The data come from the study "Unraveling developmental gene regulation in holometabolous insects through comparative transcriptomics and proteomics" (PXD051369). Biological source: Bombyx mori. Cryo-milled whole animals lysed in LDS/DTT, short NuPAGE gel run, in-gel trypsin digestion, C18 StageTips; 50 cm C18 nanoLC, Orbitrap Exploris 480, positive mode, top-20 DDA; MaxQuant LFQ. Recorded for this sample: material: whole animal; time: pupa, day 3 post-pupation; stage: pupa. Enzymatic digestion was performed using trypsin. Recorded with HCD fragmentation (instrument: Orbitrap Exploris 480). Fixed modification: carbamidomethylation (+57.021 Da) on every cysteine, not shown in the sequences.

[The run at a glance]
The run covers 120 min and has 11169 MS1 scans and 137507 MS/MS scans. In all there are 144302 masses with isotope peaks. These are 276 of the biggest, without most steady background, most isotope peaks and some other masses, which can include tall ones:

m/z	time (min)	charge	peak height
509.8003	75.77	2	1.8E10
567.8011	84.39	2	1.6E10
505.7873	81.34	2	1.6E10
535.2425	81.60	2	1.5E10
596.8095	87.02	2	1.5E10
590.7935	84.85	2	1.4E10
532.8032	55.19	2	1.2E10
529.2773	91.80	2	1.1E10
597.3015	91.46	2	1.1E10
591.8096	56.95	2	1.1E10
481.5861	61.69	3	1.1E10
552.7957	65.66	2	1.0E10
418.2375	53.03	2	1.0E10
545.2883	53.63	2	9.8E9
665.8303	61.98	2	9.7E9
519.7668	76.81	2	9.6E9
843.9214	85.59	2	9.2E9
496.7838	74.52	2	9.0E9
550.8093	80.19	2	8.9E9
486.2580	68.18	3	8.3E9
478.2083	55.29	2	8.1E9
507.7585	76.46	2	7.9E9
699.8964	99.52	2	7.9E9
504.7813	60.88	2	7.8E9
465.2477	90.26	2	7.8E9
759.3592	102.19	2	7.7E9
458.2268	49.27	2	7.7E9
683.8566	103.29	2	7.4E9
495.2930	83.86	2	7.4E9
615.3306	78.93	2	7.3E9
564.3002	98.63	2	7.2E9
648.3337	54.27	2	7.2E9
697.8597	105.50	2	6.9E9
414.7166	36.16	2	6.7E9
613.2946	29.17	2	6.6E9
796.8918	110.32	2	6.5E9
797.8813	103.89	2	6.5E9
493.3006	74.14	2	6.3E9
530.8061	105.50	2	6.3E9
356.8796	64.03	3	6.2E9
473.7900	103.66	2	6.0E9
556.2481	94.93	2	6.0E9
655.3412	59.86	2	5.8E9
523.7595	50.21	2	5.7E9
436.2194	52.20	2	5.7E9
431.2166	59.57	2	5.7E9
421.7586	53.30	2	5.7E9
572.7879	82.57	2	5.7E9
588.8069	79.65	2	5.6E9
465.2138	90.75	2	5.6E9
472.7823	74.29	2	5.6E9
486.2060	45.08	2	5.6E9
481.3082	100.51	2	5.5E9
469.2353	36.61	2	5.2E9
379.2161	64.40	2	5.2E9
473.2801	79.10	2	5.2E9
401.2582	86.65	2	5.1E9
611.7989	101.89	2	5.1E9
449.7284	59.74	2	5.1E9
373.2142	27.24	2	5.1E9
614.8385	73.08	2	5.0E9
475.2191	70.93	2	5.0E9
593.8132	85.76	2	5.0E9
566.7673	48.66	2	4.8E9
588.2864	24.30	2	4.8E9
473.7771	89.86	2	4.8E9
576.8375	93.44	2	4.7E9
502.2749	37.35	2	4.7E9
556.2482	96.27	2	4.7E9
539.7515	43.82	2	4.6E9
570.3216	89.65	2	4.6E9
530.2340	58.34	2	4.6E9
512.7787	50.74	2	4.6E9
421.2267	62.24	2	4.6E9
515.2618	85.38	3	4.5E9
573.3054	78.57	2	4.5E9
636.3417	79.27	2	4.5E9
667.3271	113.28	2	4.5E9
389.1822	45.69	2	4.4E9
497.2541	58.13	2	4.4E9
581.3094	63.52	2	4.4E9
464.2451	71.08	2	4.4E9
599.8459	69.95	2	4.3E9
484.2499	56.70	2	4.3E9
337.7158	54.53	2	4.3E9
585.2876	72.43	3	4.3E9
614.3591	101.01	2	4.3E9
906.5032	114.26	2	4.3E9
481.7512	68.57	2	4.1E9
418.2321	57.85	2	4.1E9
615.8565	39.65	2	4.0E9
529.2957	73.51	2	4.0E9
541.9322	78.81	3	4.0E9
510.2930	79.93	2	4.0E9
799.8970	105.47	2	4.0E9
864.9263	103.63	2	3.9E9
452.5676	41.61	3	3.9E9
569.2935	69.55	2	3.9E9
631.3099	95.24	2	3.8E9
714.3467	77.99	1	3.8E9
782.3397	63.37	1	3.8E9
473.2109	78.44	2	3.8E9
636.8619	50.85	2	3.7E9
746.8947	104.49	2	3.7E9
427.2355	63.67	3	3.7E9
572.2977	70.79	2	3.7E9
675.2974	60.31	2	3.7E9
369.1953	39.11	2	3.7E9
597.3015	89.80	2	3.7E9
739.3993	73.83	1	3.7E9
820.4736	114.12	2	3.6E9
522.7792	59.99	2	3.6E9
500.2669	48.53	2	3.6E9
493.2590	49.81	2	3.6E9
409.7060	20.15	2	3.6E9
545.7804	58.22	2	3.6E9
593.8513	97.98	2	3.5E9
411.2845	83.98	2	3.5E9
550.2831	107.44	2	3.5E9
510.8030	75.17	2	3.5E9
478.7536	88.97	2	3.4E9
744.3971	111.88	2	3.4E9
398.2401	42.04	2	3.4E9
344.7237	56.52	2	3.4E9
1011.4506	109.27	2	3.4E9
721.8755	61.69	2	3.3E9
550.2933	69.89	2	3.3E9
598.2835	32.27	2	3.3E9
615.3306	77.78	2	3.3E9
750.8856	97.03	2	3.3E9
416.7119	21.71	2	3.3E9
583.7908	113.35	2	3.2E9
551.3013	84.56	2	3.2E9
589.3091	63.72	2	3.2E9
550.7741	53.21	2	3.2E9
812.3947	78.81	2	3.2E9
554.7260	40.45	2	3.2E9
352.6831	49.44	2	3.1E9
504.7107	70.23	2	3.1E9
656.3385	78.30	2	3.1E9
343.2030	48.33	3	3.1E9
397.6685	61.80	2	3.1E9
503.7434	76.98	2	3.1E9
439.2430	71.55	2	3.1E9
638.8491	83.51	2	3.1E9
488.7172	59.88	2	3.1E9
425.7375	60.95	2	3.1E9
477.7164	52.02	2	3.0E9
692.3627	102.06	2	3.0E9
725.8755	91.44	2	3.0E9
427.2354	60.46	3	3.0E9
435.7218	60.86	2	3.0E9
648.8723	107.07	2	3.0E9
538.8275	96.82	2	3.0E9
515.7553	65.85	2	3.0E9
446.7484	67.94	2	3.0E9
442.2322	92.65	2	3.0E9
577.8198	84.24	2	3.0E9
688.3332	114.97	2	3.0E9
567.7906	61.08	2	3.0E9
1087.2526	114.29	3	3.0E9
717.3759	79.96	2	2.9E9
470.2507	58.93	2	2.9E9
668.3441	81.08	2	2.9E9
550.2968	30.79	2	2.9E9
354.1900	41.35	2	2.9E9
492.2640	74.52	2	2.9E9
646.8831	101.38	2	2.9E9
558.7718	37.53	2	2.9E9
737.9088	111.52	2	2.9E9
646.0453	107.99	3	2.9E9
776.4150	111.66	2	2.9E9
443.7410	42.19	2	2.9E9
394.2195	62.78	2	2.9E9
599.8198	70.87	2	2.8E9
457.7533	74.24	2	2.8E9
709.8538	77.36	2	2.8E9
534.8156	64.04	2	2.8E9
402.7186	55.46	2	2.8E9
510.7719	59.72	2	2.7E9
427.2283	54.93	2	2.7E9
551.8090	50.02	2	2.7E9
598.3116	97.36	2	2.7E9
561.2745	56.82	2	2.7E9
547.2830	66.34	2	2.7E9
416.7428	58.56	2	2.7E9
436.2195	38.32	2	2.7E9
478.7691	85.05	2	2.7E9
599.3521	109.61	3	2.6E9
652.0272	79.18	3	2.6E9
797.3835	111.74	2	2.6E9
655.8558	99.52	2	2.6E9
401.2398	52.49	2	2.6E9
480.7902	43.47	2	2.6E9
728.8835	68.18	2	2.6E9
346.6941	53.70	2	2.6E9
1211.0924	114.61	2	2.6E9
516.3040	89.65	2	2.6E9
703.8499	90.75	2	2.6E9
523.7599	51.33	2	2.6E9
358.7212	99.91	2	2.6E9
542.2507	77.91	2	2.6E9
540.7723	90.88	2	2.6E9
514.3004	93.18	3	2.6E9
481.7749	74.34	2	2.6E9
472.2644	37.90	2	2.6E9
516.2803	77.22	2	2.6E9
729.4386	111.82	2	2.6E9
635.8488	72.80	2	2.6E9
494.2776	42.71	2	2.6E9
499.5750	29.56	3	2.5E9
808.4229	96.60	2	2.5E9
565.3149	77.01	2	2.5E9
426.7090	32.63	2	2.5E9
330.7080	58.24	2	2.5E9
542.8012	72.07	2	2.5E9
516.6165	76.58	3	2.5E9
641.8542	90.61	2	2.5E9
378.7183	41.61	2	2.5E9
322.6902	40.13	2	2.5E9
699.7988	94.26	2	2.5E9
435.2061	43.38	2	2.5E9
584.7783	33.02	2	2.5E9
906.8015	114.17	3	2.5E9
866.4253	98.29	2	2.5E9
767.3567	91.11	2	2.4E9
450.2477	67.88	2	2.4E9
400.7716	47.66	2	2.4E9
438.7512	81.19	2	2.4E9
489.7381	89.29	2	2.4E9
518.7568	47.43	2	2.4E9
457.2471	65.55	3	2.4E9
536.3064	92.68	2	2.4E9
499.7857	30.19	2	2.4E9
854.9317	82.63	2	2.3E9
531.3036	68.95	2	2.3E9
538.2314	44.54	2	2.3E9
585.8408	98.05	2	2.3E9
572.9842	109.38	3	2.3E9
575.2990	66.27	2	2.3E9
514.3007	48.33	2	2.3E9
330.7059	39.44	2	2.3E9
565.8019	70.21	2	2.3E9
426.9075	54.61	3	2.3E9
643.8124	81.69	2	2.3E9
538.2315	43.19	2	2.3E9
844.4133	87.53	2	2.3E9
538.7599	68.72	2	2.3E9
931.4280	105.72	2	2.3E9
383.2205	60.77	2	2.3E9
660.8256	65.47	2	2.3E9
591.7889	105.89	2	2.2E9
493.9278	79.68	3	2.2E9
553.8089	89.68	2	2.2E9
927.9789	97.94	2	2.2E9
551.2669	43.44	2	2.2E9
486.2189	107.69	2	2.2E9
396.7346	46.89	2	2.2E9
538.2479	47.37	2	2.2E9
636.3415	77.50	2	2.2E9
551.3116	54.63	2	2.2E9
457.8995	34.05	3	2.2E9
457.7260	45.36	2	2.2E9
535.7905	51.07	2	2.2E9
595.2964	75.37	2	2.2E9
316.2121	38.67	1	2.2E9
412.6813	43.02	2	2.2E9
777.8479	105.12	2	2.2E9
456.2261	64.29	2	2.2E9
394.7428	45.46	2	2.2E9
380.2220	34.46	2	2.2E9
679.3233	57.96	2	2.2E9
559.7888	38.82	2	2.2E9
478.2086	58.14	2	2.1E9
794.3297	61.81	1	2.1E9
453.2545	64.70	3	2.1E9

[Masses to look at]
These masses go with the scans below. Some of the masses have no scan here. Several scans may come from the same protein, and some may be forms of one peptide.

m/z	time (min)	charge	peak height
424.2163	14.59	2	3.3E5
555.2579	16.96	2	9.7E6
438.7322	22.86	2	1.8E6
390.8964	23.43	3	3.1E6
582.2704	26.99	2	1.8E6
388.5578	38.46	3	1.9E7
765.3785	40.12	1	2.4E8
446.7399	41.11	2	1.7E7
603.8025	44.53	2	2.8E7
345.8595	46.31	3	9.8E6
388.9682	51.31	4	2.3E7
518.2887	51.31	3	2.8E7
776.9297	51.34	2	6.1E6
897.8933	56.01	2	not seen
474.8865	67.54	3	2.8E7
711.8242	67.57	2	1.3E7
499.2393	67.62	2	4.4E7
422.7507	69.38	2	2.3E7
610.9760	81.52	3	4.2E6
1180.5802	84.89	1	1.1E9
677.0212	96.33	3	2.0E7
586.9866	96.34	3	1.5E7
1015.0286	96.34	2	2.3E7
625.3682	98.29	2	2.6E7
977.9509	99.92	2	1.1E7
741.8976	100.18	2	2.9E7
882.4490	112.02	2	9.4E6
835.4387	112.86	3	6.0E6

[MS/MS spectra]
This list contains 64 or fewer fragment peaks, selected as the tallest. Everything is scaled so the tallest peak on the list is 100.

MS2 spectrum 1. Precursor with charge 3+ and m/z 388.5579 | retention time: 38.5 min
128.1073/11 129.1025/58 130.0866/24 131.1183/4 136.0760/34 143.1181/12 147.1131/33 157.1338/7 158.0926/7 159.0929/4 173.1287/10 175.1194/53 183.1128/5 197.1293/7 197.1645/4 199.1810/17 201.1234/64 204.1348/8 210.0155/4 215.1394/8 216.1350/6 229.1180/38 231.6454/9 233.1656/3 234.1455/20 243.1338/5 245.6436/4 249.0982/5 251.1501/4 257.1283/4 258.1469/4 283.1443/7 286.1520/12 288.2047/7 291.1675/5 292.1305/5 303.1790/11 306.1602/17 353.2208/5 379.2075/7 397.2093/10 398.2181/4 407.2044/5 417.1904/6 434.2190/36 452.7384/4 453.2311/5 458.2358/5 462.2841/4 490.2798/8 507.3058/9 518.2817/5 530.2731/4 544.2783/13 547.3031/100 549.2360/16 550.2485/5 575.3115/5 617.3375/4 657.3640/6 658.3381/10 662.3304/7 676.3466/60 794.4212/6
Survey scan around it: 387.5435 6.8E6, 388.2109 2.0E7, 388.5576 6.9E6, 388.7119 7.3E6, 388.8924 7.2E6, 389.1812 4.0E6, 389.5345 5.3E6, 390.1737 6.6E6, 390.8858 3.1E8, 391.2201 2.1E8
Possible sequences:
1. KIQHLFYSK (confidence 99%)
Source protein: Ubiquitin carboxyl-terminal hydrolase 7 (A0A8R2C6P0)
Marked peaks: y1-18 at 129.1025; immonium Y at 136.0760; y1 at 147.1131; y1-17 at 130.0866; y2 at 234.1455; y4 at 544.2783; y3 at 397.2093; b4 at 507.3058; b4-17 at 490.2798; int IQH at 379.2075; y5 at 657.3640; y2-18 at 216.1350; y6 at 794.4212; y8(2+) at 518.2817; y7-17(2+) at 453.2311; b3-17 at 353.2208; int HLF at 398.2181; b4-17(2+) at 245.6436; y7-18(2+) at 452.7384

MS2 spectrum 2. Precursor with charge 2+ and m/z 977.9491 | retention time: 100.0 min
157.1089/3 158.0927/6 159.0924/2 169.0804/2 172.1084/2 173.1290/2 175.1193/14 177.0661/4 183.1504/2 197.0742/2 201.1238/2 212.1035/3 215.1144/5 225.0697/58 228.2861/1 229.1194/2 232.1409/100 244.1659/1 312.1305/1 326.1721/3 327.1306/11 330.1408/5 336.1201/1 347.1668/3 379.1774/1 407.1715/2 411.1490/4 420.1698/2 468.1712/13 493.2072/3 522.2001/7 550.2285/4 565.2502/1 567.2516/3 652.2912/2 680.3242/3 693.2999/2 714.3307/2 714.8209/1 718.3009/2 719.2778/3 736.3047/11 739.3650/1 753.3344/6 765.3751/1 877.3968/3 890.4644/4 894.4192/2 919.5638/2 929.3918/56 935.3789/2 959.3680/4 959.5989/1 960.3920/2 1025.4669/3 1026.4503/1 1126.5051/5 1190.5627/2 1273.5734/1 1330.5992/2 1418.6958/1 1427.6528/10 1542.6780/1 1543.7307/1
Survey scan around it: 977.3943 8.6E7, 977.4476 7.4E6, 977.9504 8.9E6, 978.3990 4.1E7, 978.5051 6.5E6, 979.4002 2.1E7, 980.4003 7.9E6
Possible sequences:
1. TVPNDPGFTMELSMQMR as its M+1 isotope (confidence 90%)
Source protein: Ubiquitin carboxyl-terminal hydrolase 7 (A0A8R2C6P0)
Marked peaks: y1 at 175.1193; y12 at 1427.6528; y1-17 at 158.0927; y9 at 1126.5051; y15(2+) at 877.3968; y1-18 at 157.1089; y8 at 1025.4669; a2 at 173.1290; b2 at 201.1238; y7 at 894.4192; y12(2+) at 714.3307; y5 at 652.2912; y11 at 1330.5992; y13 at 1542.6780; y10 at 1273.5734; y6 at 765.3751

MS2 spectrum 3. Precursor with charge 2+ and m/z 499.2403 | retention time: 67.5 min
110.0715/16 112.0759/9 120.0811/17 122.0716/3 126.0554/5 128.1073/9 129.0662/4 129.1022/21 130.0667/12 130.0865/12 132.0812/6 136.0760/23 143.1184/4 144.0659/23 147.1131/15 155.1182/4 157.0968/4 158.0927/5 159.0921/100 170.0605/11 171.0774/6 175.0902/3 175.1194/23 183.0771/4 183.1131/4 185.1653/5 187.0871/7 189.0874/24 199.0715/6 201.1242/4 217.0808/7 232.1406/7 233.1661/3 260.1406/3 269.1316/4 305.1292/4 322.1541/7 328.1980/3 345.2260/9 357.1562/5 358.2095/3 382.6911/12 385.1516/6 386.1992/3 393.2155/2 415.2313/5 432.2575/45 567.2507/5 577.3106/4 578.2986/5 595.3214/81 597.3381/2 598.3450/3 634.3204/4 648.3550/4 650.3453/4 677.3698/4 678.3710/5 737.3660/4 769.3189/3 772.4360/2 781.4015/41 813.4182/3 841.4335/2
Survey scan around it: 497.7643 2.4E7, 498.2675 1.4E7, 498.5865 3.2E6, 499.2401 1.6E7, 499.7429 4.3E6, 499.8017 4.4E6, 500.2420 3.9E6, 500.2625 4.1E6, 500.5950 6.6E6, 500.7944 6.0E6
Possible sequences:
1. DTWYSGIR (confidence 99%)
Source protein: Uncharacterized protein (A0A8R2GDA7)
Marked peaks: immonium W at 159.0921; y5 at 595.3214; y4 at 432.2575; y6 at 781.4015; a2 at 189.0874; y1 at 175.1194; immonium Y at 136.0760; y6-17(2+) at 382.6911; y3 at 345.2260; b2 at 217.0808; b3-18 at 385.1516; b2-18 at 199.0715; y1-17 at 158.0927; y5-17 at 578.2986; y4-17 at 415.2313; y5-18 at 577.3106; y3-17 at 328.1980

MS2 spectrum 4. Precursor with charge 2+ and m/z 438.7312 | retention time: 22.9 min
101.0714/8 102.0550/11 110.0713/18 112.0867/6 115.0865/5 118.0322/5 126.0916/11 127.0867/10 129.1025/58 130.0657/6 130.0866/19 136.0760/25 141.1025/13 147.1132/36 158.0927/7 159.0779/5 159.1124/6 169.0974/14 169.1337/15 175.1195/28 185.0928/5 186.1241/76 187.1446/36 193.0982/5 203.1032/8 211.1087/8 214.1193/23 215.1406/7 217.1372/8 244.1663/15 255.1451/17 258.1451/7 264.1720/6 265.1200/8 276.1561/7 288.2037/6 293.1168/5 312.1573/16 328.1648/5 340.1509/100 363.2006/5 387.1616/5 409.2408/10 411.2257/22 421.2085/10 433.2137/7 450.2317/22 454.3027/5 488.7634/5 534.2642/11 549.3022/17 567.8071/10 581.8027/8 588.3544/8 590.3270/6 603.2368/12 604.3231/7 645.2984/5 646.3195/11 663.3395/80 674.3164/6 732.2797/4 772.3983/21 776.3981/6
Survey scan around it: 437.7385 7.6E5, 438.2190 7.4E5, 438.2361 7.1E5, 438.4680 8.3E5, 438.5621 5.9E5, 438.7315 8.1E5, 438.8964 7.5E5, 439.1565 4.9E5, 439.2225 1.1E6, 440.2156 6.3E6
Possible sequences:
1. NVNVSSTR (confidence 99%)
Source protein: Ubiquitin carboxyl-terminal hydrolase 7 (A0A8R2C6P0)
Marked peaks: y6 at 663.3395; a2 at 186.1241; y1 at 175.1195; b2 at 214.1193; y4 at 450.2317; y5 at 549.3022; y6-17 at 646.3195; y1-17 at 158.0927; immonium R-17 at 112.0867; y3 at 363.2006; b3 at 328.1648

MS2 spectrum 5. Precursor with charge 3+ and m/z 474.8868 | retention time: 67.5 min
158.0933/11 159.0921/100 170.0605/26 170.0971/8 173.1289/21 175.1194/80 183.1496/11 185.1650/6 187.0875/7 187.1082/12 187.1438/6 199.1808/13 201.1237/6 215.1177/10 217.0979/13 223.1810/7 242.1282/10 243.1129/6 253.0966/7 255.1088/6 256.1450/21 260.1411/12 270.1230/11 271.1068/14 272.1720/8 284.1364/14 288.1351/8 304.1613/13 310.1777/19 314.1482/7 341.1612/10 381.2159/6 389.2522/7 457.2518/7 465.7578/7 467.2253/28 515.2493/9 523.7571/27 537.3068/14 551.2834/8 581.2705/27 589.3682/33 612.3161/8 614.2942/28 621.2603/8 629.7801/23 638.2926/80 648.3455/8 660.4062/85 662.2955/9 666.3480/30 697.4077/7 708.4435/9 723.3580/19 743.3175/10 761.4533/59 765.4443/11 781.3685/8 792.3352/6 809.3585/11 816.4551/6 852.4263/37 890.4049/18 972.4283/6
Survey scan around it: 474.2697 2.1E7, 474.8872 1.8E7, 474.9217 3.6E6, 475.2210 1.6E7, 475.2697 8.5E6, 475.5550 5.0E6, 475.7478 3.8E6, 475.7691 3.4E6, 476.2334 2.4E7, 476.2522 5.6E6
Possible sequences:
1. FNDRFEFYER (confidence 99%)
Source protein: Ubiquitin carboxyl-terminal hydrolase 7 (A0A8R2C6P0)
Marked peaks: y1 at 175.1194; y9(2+) at 638.2926; y3 at 467.2253; y4 at 614.2942; y7(2+) at 523.7571; y8(2+) at 581.2705; y9-17(2+) at 629.7801; y6 at 890.4049; y2 at 304.1613; y1-17 at 158.0933; b6 at 809.3585; a6 at 781.3685; b6-17 at 792.3352
Likely interfering peptide: WTAISTLR, 2+, precursor 474.27. Ions: b2 at 288.1351; y3 at 389.2522; y5 at 589.3682; y6 at 660.4062; y7 at 761.4533

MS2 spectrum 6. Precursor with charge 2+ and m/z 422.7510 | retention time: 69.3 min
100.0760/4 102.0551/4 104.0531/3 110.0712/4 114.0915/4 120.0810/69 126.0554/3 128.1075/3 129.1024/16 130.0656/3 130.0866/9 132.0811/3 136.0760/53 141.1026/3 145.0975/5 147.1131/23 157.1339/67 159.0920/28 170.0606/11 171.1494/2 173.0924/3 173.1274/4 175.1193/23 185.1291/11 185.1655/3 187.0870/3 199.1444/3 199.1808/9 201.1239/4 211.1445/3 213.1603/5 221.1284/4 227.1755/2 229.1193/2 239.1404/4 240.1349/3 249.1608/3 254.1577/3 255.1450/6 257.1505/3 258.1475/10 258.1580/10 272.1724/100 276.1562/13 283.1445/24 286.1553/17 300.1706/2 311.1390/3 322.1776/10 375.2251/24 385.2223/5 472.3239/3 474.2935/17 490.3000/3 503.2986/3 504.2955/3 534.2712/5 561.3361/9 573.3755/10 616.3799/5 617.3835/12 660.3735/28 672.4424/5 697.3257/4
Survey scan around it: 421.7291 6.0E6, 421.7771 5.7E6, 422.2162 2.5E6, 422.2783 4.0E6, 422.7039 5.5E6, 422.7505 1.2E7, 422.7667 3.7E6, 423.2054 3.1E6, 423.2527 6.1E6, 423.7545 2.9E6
Possible sequences:
1. ALWVVEK (confidence 99%)
Source protein: Uncharacterized protein (A0A8R2GDA7)
Marked peaks: a2 at 157.1339; immonium W at 159.0920; y5 at 660.3735; y3 at 375.2251; y1 at 147.1131; y4 at 474.2935; y1-18 at 129.1024; y2 at 276.1562; b2 at 185.1291; y5-17(2+) at 322.1776; y2-18 at 258.1475; y1-17 at 130.0866; int WVV at 385.2223; immonium E at 102.0551

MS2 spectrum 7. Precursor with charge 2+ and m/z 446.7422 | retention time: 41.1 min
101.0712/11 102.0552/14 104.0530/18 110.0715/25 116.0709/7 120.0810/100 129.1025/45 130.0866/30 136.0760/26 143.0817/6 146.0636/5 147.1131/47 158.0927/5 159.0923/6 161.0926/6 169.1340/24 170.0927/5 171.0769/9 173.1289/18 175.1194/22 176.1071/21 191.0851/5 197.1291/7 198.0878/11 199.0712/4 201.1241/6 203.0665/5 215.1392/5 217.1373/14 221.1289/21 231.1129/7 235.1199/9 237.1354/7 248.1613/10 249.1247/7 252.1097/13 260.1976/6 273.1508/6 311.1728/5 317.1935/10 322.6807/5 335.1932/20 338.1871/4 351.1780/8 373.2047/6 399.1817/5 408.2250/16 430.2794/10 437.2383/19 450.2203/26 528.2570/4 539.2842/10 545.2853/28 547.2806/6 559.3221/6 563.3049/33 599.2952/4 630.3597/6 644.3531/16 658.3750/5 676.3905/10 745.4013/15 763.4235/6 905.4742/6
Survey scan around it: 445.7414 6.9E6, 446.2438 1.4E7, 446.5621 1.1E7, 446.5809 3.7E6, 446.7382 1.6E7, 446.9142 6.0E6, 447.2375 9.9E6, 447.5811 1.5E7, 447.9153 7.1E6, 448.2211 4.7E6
Possible sequences:
1. FTVHNFK (confidence 90%)
Source protein: Ubiquitin carboxyl-terminal hydrolase 7 (A0A8R2C6P0)
Marked peaks: immonium F at 120.0810; y1 at 147.1131; y1-18 at 129.1025; y1-17 at 130.0866; y4 at 545.2853; immonium H at 110.0715; a2 at 221.1289; y3 at 408.2250; y5 at 644.3531; y6 at 745.4013; int VHN at 351.1780; b2-18 at 231.1129; b2 at 249.1247; y6(2+) at 373.2047; int HNF at 399.1817; y5(2+) at 322.6807; y4-17 at 528.2570; b5 at 599.2952
Likely interfering peptide: KHEALEAELAAR, 3+, precursor 446.58. Ions: y1 at 175.1194; y3 at 317.1935; y4 at 430.2794; y5 at 559.3221; y6 at 630.3597

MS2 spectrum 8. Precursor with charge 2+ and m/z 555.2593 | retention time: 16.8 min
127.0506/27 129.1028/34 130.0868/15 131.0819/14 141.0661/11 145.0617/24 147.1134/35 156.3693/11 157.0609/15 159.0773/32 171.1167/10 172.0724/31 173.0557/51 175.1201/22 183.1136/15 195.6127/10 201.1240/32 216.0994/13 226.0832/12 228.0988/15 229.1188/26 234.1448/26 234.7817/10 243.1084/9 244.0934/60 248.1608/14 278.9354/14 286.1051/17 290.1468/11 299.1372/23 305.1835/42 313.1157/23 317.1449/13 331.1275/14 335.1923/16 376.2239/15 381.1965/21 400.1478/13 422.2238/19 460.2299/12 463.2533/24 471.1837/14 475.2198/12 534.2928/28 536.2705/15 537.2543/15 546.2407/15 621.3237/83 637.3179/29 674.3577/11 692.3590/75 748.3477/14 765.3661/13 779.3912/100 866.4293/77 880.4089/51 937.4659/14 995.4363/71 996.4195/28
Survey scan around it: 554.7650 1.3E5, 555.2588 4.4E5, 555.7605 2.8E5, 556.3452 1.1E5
Possible sequences:
1. IDDQTNSSTK as its M+1 isotope (confidence 99%)
Source protein: Uncharacterized protein (A0A8R2GDA7)
Marked peaks: y9 at 995.4363; y8 at 880.4089; y1 at 147.1134; y1-18 at 129.1028; a2 at 201.1240; y6 at 637.3179; b2 at 229.1188; y4 at 422.2238; y3 at 335.1923; y5 at 536.2705; y1-17 at 130.0868; p-17(2+) at 546.2407; y7-17 at 748.3477; y2 at 248.1608; y7 at 765.3661

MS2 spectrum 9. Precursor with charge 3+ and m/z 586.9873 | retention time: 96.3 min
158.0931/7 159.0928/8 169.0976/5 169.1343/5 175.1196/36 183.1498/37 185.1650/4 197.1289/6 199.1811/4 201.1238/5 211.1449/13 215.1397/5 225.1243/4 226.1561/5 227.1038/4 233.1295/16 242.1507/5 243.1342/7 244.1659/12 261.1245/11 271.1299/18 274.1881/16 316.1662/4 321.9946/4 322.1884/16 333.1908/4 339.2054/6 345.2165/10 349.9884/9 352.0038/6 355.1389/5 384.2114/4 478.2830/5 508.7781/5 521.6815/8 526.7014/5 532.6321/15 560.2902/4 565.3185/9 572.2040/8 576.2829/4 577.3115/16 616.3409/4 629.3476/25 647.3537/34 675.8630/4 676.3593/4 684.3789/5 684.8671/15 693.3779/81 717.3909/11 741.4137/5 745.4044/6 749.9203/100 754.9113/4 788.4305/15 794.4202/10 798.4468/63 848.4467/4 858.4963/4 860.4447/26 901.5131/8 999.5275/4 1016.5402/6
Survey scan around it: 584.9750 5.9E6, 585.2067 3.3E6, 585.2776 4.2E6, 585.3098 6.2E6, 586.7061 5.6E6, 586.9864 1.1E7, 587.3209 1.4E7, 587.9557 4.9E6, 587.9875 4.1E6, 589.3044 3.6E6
Possible sequences:
1. YPLQQLRPWPFSAR (confidence 99%)
Source protein: Ubiquitin carboxyl-terminal hydrolase 7 (A0A8R2C6P0)
Marked peaks: y12(2+) at 749.9203; y11(2+) at 693.3779; y13(2+) at 798.4468; int PL-28 at 183.1498; y1 at 175.1196; y7 at 860.4447; y10(2+) at 629.3476; y5 at 577.3115; a2 at 233.1295; y11-17(2+) at 684.8671; y13(3+) at 532.6321; int PL at 211.1449; b2 at 261.1245; y9(2+) at 565.3185; immonium W at 159.0928; y1-17 at 158.0931; int PLQ at 339.2054; y8 at 1016.5402; int LQ at 242.1507; y11-18(2+) at 684.3789; y8(2+) at 508.7781; y12-17(2+) at 741.4137; y5-17 at 560.2902; y8-17 at 999.5275; y3 at 333.1908; y3-17 at 316.1662

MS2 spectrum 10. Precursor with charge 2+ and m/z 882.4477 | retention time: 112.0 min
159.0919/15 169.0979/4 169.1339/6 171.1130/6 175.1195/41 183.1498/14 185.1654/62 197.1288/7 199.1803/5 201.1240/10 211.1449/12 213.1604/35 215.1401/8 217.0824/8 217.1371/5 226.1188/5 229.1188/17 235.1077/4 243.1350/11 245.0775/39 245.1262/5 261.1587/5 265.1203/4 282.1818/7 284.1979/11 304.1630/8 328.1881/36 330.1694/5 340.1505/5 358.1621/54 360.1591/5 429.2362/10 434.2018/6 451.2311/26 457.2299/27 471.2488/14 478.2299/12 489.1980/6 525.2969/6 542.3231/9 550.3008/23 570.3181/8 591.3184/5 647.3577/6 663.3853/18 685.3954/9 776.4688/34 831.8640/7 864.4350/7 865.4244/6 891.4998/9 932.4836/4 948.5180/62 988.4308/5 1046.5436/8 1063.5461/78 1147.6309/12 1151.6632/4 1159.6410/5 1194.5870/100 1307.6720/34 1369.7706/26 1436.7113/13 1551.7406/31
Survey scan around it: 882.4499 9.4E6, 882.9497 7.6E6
Possible sequences:
1. VLDELMDGDIIVFER (confidence 99%)
Source protein: Ubiquitin carboxyl-terminal hydrolase 7 (A0A8R2C6P0)
Marked peaks: y10 at 1194.5870; y9 at 1063.5461; a2 at 185.1654; y8 at 948.5180; int LDE at 358.1621; y1 at 175.1195; int DE at 245.0775; b3 at 328.1881; b2 at 213.1604; y11 at 1307.6720; y6 at 776.4688; y13 at 1551.7406; b4 at 457.2299; y3 at 451.2311; y4 at 550.3008; y5 at 663.3853; int LD at 229.1188; int LDEL at 471.2488; y12 at 1436.7113; int EL at 243.1350; a4 at 429.2362; int LD-28 at 201.1240; a5 at 542.3231; y7 at 891.4998; int EL-28 at 215.1401; b5 at 570.3181; int DE-28 at 217.0824; y2 at 304.1630; y3-17 at 434.2018; int LMD at 360.1591; int LDE-18 at 340.1505; b9 at 988.4308

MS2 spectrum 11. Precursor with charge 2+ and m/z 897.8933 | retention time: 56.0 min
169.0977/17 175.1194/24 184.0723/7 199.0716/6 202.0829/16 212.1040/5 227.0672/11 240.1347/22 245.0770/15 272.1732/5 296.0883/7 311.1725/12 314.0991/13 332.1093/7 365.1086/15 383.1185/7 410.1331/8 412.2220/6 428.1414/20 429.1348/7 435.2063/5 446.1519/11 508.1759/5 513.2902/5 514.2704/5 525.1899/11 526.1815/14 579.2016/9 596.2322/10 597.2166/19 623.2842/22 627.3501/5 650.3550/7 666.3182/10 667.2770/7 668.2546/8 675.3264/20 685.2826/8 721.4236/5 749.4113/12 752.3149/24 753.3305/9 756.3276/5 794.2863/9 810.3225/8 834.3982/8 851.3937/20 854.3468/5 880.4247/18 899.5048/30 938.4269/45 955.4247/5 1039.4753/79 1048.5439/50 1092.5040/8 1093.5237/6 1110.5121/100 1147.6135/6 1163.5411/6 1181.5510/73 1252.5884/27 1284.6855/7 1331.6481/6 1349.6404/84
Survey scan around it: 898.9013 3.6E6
Possible sequences:
1. EDSNPAAATSVESTMER (confidence 99%)
Source protein: Uncharacterized protein (A0A8R2GDA7)
Marked peaks: y10 at 1110.5121; y13 at 1349.6404; y9 at 1039.4753; y11 at 1181.5510; y8 at 938.4269; y12 at 1252.5884; y1 at 175.1194; y5 at 623.2842; int PAA at 240.1347; b4-18 at 428.1414; y13(2+) at 675.3264; y7 at 851.3937; b6-17 at 597.2166; int PA at 169.0977; int SN at 202.0829; b2 at 245.0770; b5-17 at 526.1815; b3-18 at 314.0991; int PAAA at 311.1725; b2-18 at 227.0672; b5-18 at 525.1899; b4 at 446.1519; y13-18(2+) at 666.3182; b6-18 at 596.2322; b7-17 at 668.2546; y10-18 at 1092.5040; b7 at 685.2826; b7-18 at 667.2770; b3 at 332.1093; int SN-18 at 184.0723; y11-18 at 1163.5411; int PAAAT at 412.2220; y3 at 435.2063; int NP at 212.1040

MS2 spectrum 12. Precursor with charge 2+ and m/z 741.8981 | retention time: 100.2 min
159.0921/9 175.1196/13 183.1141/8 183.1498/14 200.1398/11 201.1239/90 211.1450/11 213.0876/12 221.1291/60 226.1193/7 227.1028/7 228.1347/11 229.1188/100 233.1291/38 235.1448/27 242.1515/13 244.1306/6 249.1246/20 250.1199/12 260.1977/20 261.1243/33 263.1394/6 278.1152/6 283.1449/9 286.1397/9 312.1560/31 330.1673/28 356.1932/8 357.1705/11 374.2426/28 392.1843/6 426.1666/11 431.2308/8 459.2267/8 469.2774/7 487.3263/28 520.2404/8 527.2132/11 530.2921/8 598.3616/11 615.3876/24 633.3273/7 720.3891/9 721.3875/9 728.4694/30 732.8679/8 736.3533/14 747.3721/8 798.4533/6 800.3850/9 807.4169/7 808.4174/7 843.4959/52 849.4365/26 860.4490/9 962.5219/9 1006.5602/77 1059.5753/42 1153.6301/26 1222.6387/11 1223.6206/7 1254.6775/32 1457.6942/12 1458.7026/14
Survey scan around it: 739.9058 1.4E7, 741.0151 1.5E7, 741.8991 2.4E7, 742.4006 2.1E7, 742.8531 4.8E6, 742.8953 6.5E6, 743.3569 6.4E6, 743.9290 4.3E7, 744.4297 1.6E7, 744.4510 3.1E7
Possible sequences:
1. VETFYDIQLNIK (confidence 99%)
Source protein: Ubiquitin carboxyl-terminal hydrolase 7 (A0A8R2C6P0)
Marked peaks: b2 at 229.1188; a2 at 201.1239; y8 at 1006.5602; int TF-28 at 221.1291; y7 at 843.4959; y10 at 1254.6775; b3-18 at 312.1560; y6 at 728.4694; b3 at 330.1673; y4 at 487.3263; y3 at 374.2426; y9 at 1153.6301; y5 at 615.3876; y2 at 260.1977; int TF at 249.1246; int IQ at 242.1515; int LN at 228.1347; int FYD at 426.1666; y5-17 at 598.3616; int LN-28 at 200.1398; int TFYD at 527.2132; int QLN at 356.1932; b4-18 at 459.2267; int YDIQ at 520.2404; int IQLN at 469.2774; int YDI at 392.1843

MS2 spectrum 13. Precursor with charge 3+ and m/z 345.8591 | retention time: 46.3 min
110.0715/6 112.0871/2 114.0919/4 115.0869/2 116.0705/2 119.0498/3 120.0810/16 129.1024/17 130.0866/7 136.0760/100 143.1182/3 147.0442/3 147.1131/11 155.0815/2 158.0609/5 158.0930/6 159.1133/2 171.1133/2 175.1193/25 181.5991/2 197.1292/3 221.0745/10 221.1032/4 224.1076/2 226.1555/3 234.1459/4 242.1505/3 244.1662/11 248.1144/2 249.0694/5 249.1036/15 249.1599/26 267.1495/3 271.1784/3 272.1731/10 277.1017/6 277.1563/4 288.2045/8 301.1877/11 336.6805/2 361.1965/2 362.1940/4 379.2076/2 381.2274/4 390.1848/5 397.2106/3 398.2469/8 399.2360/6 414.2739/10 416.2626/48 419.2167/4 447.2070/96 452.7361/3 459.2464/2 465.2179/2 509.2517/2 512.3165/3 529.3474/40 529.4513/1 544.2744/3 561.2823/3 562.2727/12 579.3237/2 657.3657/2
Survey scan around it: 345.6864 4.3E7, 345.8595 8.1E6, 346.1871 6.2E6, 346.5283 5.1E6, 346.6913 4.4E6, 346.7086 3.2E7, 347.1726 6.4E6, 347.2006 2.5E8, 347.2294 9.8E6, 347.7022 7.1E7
Relative to scan 1, the neutral mass is about 128.10 Da lighter. Recurring here: that scan's y1, y2, y3, y4 and y5. Shifted by that mass: scan 1's b4 to 379.2076 (b3 here).
Possible sequences:
1. IQHLFYSK (confidence 99%)
Source protein: Ubiquitin carboxyl-terminal hydrolase 7 (A0A8R2C6P0)
Marked peaks: immonium Y at 136.0760; y1-18 at 129.1024; immonium F at 120.0810; y1 at 147.1131; y1-17 at 130.0866; immonium H at 110.0715; y2 at 234.1459; int HLFY at 561.2823; y4 at 544.2744; b2 at 242.1505; y7-18(2+) at 452.7361; y3 at 397.2106; b3-18 at 361.1965; b3 at 379.2076; y5 at 657.3657

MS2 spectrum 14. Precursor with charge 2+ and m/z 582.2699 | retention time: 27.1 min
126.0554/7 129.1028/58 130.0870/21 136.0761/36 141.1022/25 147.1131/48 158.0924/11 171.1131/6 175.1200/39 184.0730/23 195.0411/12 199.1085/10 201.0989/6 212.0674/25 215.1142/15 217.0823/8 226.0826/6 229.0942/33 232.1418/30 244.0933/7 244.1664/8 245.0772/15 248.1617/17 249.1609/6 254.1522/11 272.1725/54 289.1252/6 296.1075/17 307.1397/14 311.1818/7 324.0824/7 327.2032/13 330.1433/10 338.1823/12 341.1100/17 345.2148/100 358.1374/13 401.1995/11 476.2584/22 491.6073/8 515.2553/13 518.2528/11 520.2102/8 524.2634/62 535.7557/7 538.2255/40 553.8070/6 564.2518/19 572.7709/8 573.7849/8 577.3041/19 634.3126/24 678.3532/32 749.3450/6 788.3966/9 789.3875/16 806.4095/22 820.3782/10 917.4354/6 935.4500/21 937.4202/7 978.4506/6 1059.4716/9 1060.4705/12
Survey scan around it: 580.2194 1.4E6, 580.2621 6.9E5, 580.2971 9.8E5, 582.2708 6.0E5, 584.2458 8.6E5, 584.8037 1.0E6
Possible sequences:
1. NNEQTTMPTK (confidence 99%)
Source protein: Uncharacterized protein (A0A8R2GDA7)
Marked peaks: y3 at 345.2148; y1-18 at 129.1028; y1 at 147.1131; b2 at 229.0942; y6 at 678.3532; b2-17 at 212.0674; y4 at 476.2584; y7 at 806.4095; y8 at 935.4500; y1-17 at 130.0870; y5 at 577.3041; b3-17 at 341.1100; y2 at 248.1617; y7-17 at 789.3875; b3 at 358.1374; y3-18 at 327.2032; a3 at 330.1433; y7-18 at 788.3966; a2 at 201.0989; y8-18 at 917.4354

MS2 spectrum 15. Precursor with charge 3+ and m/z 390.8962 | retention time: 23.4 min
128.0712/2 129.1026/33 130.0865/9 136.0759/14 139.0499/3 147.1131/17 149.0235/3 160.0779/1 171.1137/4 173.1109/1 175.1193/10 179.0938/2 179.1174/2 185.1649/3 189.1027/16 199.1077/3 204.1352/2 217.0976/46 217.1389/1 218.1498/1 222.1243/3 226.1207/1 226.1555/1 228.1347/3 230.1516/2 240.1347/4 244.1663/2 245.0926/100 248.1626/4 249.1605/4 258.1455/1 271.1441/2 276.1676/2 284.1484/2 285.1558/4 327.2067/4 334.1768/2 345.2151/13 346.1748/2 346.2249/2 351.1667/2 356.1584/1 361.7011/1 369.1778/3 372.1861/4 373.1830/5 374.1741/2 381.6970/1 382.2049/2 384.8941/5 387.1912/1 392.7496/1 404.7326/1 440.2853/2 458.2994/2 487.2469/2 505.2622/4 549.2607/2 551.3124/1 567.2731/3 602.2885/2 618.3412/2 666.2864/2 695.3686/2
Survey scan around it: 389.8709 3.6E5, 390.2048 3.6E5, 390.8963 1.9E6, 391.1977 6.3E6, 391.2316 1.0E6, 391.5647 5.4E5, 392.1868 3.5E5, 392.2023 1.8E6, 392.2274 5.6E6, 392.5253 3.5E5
Possible sequences:
1. EKEPTKIPTK (confidence 99%)
Source protein: Uncharacterized protein (A0A8R2GDA7)
Marked peaks: y1-18 at 129.1026; y1 at 147.1131; y3 at 345.2151; y1-17 at 130.0865; p-18(3+) at 384.8941; y3-18 at 327.2067; b2-18 at 240.1347; y2 at 248.1626; b3-18 at 369.1778; b5-18 at 567.2731; a2 at 230.1516; y4 at 458.2994; y4-18 at 440.2853; b6-18 at 695.3686; b2 at 258.1455; b3 at 387.1912; y3(2+) at 173.1109; b7-18(2+) at 404.7326; y7(2+) at 392.7496

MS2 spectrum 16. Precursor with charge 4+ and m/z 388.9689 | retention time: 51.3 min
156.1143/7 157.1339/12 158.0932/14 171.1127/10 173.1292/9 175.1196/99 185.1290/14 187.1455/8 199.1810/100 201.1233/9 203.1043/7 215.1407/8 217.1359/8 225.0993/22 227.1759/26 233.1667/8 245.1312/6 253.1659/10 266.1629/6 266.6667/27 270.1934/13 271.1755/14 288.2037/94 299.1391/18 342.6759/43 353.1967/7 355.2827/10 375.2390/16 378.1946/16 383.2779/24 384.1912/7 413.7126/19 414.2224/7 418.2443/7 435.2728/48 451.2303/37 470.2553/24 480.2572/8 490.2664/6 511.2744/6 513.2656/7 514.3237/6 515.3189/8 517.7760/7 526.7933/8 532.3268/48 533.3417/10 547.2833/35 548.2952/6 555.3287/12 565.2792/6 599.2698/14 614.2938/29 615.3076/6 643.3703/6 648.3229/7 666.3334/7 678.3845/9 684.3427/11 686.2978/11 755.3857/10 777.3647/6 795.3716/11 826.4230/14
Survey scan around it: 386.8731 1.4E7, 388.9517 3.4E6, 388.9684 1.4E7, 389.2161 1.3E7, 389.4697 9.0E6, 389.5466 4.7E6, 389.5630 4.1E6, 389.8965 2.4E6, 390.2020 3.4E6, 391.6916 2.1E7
Possible sequences:
1. LISHKPDTEPFLR (confidence 90%)
Source protein: Ubiquitin carboxyl-terminal hydrolase 7 (A0A8R2C6P0)
Marked peaks: a2 at 199.1810; y1 at 175.1196; y2 at 288.2037; y4 at 532.3268; y3 at 435.2728; y4(2+) at 266.6667; b2 at 227.1759; int SH at 225.0993; y2-17 at 271.1755; y1-17 at 158.0932; y2-18 at 270.1934; int IS at 201.1233; int IS-28 at 173.1292; int PF-28 at 217.1359; int SHK at 353.1967; y3-17 at 418.2443; b9(2+) at 511.2744; int HK at 266.1629; int PF at 245.1312

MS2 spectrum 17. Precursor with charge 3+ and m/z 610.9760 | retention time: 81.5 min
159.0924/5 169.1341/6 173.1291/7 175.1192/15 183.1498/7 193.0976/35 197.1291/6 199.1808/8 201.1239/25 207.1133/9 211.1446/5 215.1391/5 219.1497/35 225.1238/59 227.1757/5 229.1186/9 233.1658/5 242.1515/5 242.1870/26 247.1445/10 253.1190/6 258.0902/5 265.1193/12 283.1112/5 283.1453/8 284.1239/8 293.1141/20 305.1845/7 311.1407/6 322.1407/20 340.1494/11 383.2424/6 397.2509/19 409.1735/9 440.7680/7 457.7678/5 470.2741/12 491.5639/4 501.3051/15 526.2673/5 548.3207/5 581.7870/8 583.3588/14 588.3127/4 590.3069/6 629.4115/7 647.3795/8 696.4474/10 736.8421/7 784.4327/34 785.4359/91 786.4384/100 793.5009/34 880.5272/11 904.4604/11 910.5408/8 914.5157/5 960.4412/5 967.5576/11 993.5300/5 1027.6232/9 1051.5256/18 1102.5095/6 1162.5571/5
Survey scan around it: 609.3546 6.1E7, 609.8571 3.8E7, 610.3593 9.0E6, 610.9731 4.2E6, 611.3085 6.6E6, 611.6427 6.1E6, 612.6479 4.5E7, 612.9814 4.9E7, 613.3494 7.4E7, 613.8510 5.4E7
Possible sequences:
1. VFYELQFCDKPVGTK (confidence 90%)
Source protein: Ubiquitin carboxyl-terminal hydrolase 7 (A0A8R2C6P0)
Marked peaks: a2 at 219.1497; y9 at 1051.5256; y5 at 501.3051; y8 at 904.4604; b2 at 247.1445; y10-17(2+) at 581.7870; y3 at 305.1845; y5-18(2+) at 242.1515; y9(2+) at 526.2673; y10-17 at 1162.5571

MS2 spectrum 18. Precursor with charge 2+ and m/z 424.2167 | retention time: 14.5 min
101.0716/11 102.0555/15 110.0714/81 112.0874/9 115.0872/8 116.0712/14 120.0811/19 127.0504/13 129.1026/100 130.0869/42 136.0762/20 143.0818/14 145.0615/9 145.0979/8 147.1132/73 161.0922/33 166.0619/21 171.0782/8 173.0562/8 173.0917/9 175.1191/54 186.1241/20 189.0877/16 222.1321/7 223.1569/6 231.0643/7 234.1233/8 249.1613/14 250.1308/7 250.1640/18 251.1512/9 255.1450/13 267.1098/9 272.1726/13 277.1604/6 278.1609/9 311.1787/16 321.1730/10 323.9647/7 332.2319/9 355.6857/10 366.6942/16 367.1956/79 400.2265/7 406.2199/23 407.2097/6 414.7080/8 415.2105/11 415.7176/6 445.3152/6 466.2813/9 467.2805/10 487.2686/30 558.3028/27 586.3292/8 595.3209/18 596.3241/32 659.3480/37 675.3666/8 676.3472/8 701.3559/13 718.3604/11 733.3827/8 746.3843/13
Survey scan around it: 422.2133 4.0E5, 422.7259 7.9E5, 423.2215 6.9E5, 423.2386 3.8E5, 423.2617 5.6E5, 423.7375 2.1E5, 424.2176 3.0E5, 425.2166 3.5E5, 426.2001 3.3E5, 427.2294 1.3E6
Possible sequences:
1. TSTASQPR (confidence 99%)
Source protein: Uncharacterized protein (A0A8R2GDA7)
Marked peaks: y1 at 175.1191; y6 at 659.3480; a2 at 161.0922; y4 at 487.2686; y5 at 558.3028; b2 at 189.0877; y2 at 272.1726; y7 at 746.3843; y2-17 at 255.1450; p-18(2+) at 415.2105; immonium Q at 101.0716; y6-18(2+) at 321.1730; immonium R-17 at 112.0874; b2-18 at 171.0782; y3 at 400.2265

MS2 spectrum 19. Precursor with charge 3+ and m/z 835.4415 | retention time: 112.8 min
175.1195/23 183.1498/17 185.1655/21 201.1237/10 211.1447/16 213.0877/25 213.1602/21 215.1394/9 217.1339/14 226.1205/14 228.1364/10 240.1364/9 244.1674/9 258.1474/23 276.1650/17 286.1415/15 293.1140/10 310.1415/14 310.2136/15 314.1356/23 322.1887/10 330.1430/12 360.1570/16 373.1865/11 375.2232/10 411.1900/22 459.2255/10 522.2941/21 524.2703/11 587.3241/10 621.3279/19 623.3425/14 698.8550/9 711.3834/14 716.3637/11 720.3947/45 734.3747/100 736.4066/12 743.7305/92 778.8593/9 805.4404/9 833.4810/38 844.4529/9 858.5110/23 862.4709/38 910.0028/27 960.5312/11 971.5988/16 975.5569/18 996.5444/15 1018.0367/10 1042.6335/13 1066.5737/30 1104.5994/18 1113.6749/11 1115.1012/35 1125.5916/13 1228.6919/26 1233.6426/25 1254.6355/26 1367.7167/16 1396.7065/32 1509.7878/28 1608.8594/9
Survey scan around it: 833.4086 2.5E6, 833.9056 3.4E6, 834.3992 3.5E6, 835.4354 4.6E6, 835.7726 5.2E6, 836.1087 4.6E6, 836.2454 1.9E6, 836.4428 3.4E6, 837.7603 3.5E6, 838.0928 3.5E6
Possible sequences:
1. AGFPPDTPLVLYEEIKPDFVEK (confidence 99%)
Source protein: Ubiquitin carboxyl-terminal hydrolase 7 (A0A8R2C6P0)
Marked peaks: y6 at 734.3747; y19(3+) at 743.7305; y7 at 862.4709; y19(2+) at 1115.1012; y11 at 1396.7065; y18(2+) at 1066.5737; y12 at 1509.7878; y15(2+) at 910.0028; y10 at 1233.6426; int PDT at 314.1356; y2-18 at 258.1474; int PPDT at 411.1900; y4 at 522.2941; int PPDTPL at 621.3279; y8 at 975.5569; y9 at 1104.5994; int PDF at 360.1570; int PLV at 310.2136; int PPD at 310.1415; int PDTPLV at 623.3425; int PDTPL at 524.2703; b4 at 373.1865; y16(2+) at 960.5312; y6-18 at 716.3637; int PDFV at 459.2255; y17(2+) at 1018.0367; y3 at 375.2232; y13 at 1608.8594; y11(2+) at 698.8550; y7-18 at 844.4529

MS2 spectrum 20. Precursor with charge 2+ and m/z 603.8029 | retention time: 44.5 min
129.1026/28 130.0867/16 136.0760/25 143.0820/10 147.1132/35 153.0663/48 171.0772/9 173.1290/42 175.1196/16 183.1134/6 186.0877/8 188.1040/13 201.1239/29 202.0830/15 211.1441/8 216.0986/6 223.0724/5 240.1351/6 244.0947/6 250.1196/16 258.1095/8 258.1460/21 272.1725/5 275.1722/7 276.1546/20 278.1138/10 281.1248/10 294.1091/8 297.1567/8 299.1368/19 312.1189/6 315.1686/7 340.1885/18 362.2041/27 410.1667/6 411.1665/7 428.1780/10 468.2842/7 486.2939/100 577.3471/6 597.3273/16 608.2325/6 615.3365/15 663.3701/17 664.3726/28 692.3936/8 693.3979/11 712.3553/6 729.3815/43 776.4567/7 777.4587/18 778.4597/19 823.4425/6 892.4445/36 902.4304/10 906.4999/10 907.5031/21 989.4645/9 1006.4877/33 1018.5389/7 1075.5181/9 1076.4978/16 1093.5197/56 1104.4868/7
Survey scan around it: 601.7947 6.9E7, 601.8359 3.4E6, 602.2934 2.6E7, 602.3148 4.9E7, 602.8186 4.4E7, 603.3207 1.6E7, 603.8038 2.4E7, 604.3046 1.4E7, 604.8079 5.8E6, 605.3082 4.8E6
Possible sequences:
1. ISNYNEPLEK (confidence 99%)
Source protein: Ubiquitin carboxyl-terminal hydrolase 7 (A0A8R2C6P0)
Marked peaks: y4 at 486.2939; y9 at 1093.5197; y6 at 729.3815; a2 at 173.1290; y7 at 892.4445; y1 at 147.1132; y8 at 1006.4877; b2 at 201.1239; y1-18 at 129.1026; immonium Y at 136.0760; y2-18 at 258.1460; y2 at 276.1546; int EPL at 340.1885; y9-17 at 1076.4978; y1-17 at 130.0867; y5-18 at 597.3273; int NY-28 at 250.1196; y5 at 615.3365; int SN at 202.0830; int NY at 278.1138; y8-17 at 989.4645; y9-18 at 1075.5181; b3-18 at 297.1567; int PL at 211.1441; y4-18 at 468.2842; b3 at 315.1686; int NE-28 at 216.0986; y6-17 at 712.3553; int NE at 244.0947; b2-18 at 183.1134

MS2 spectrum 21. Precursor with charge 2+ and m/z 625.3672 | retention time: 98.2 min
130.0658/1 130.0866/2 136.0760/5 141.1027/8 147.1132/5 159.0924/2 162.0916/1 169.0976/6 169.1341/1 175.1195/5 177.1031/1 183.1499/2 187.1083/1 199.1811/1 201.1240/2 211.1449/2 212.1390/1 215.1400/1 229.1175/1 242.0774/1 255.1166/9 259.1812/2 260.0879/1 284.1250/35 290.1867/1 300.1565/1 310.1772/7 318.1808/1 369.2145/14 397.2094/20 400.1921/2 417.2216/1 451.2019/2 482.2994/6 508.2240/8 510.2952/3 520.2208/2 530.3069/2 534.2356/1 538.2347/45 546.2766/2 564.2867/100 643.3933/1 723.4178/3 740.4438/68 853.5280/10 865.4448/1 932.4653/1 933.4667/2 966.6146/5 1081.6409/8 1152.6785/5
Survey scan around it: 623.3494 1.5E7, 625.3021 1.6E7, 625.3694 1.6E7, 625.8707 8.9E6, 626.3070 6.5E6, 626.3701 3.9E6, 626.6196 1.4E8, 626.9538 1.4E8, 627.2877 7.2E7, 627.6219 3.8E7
Possible sequences:
1. PADLLPILNQR (confidence 99%)
Source protein: Ubiquitin carboxyl-terminal hydrolase 7 (A0A8R2C6P0)
Marked peaks: y6 at 740.4438; b3 at 284.1250; b4 at 397.2094; a4 at 369.2145; y7 at 853.5280; a2 at 141.1027; y9 at 1081.6409; b2 at 169.0976; a5 at 482.2994; y1 at 175.1195; y10 at 1152.6785; y8 at 966.6146; y6-17 at 723.4178; b5 at 510.2952; y4 at 530.3069; int LP-28 at 183.1499; int DL-28 at 201.1240; int LP at 211.1449; y3-17 at 400.1921; int ADL at 300.1565; int DL at 229.1175; y3 at 417.2216; y5 at 643.3933

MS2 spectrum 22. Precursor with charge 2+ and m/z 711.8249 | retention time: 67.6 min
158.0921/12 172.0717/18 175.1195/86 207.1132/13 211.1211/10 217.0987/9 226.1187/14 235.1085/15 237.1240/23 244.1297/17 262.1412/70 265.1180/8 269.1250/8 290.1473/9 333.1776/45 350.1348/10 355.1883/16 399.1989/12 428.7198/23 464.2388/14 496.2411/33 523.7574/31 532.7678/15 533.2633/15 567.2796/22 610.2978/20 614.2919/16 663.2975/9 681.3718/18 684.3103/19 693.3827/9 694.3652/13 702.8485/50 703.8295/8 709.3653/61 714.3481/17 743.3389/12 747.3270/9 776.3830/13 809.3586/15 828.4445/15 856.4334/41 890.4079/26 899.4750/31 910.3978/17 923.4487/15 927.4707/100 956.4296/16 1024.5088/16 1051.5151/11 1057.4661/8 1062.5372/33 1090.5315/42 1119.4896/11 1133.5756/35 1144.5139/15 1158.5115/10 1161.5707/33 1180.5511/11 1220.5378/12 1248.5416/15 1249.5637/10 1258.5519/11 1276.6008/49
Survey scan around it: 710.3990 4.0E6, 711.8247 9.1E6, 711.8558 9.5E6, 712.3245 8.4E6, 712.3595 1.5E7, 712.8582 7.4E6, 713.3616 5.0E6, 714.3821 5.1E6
The same neutral mass as scan 5, in a different charge state and at about the same time. Recurring here: scan 5's b6, y1, y4, y6 and y7(2+).
Possible sequences:
1. FNDRFEFYER (confidence 99%)
Source protein: Ubiquitin carboxyl-terminal hydrolase 7 (A0A8R2C6P0)
Marked peaks: y1 at 175.1195; y7(2+) at 523.7574; y6 at 890.4079; y4 at 614.2919; b7 at 956.4296; b6 at 809.3586; b9 at 1248.5416; y8-17 at 1144.5139; a9 at 1220.5378; y5 at 743.3389; y1-17 at 158.0921; b8 at 1119.4896; y9-17 at 1258.5519

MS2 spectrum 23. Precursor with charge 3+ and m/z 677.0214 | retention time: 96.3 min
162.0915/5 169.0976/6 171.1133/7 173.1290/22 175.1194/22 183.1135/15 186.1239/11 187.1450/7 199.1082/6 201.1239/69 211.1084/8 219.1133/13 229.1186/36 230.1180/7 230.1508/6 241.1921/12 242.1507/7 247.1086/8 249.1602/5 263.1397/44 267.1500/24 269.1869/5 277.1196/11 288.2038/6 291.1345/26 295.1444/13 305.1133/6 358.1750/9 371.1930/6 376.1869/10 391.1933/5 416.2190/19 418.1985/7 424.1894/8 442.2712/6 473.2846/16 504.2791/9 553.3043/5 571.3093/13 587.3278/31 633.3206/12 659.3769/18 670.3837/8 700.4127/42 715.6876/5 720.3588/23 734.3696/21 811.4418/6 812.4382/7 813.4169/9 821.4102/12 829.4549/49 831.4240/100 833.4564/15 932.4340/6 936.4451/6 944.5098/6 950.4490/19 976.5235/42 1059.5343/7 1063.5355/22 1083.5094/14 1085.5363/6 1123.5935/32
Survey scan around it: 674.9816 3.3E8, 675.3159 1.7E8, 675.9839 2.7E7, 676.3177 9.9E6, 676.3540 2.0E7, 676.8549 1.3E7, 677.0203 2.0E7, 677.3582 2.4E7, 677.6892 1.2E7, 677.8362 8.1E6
Possible sequences:
1. TVLQEVTQADIPTELSER (confidence 99%)
Source protein: Ubiquitin carboxyl-terminal hydrolase 7 (A0A8R2C6P0)
Marked peaks: y7 at 831.4240; b2 at 201.1239; y1 at 175.1194; a2 at 173.1290; y6 at 734.3696; y7(2+) at 416.2190; b2-18 at 183.1135; b5 at 571.3093; y5 at 633.3206; y7-18 at 813.4169; y4 at 504.2791; b6 at 670.3837; y9 at 1059.5343; int LQE at 371.1930; y8 at 944.5098; b4 at 442.2712; b5-18 at 553.3043; y3 at 391.1933
Likely interfering peptide: EVFFELNGQLR, 2+, precursor 676.35. Ions: b2 at 229.1186; y2 at 288.2038; b3 at 376.1869; y4 at 473.2846; y5 at 587.3278; y6 at 700.4127; y7 at 829.4549; b8 at 936.4451; y8 at 976.5235; y9 at 1123.5935

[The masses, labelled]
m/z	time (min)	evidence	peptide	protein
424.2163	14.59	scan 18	TSTASQPR	Uncharacterized protein (A0A8R2GDA7)
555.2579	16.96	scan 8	IDDQTNSSTK as its M+1 isotope	Uncharacterized protein (A0A8R2GDA7)
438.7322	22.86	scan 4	NVNVSSTR	Ubiquitin carboxyl-terminal hydrolase 7 (A0A8R2C6P0)
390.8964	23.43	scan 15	EKEPTKIPTK	Uncharacterized protein (A0A8R2GDA7)
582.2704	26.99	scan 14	NNEQTTMPTK	Uncharacterized protein (A0A8R2GDA7)
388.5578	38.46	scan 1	KIQHLFYSK	Ubiquitin carboxyl-terminal hydrolase 7 (A0A8R2C6P0)
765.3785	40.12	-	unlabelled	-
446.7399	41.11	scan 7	FTVHNFK	Ubiquitin carboxyl-terminal hydrolase 7 (A0A8R2C6P0)
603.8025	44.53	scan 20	ISNYNEPLEK	Ubiquitin carboxyl-terminal hydrolase 7 (A0A8R2C6P0)
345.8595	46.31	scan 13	IQHLFYSK	Ubiquitin carboxyl-terminal hydrolase 7 (A0A8R2C6P0)
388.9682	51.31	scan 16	LISHKPDTEPFLR	Ubiquitin carboxyl-terminal hydrolase 7 (A0A8R2C6P0)
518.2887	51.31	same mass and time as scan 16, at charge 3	LISHKPDTEPFLR	Ubiquitin carboxyl-terminal hydrolase 7 (A0A8R2C6P0)
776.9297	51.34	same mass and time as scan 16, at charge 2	LISHKPDTEPFLR	Ubiquitin carboxyl-terminal hydrolase 7 (A0A8R2C6P0)
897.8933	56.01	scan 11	EDSNPAAATSVESTMER	Uncharacterized protein (A0A8R2GDA7)
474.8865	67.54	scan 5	FNDRFEFYER	Ubiquitin carboxyl-terminal hydrolase 7 (A0A8R2C6P0)
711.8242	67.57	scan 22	FNDRFEFYER	Ubiquitin carboxyl-terminal hydrolase 7 (A0A8R2C6P0)
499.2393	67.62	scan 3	DTWYSGIR	Uncharacterized protein (A0A8R2GDA7)
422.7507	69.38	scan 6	ALWVVEK	Uncharacterized protein (A0A8R2GDA7)
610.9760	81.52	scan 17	VFYELQFCDKPVGTK	Ubiquitin carboxyl-terminal hydrolase 7 (A0A8R2C6P0)
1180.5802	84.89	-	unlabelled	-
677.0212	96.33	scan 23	TVLQEVTQADIPTELSER	Ubiquitin carboxyl-terminal hydrolase 7 (A0A8R2C6P0)
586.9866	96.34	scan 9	YPLQQLRPWPFSAR	Ubiquitin carboxyl-terminal hydrolase 7 (A0A8R2C6P0)
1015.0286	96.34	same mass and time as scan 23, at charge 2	TVLQEVTQADIPTELSER	Ubiquitin carboxyl-terminal hydrolase 7 (A0A8R2C6P0)
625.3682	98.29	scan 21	PADLLPILNQR	Ubiquitin carboxyl-terminal hydrolase 7 (A0A8R2C6P0)
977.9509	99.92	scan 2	TVPNDPGFTMELSMQMR as its M+1 isotope	Ubiquitin carboxyl-terminal hydrolase 7 (A0A8R2C6P0)
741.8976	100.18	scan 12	VETFYDIQLNIK	Ubiquitin carboxyl-terminal hydrolase 7 (A0A8R2C6P0)
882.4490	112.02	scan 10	VLDELMDGDIIVFER	Ubiquitin carboxyl-terminal hydrolase 7 (A0A8R2C6P0)
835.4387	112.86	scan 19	AGFPPDTPLVLYEEIKPDFVEK	Ubiquitin carboxyl-terminal hydrolase 7 (A0A8R2C6P0)

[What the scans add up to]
- Scans 1, 2, 4, 5, 7, 9, 10, 12, 13, 16, 17, 19, 20, 21, 22 and 23: 15 peptides of Ubiquitin carboxyl-terminal hydrolase 7 (A0A8R2C6P0). These scans cover residues 86-92, 155-176, 278-292, 351-370, 436-445, 542-559, 631-644, 727-784 and 816-832 of its 1121 residues.
- Scans 3, 6, 8, 11, 14, 15 and 18: 7 peptides of Uncharacterized protein (A0A8R2GDA7). These scans cover residues 31-37, 123-138, 178-194, 393-402 and 407-426 of its 542 residues.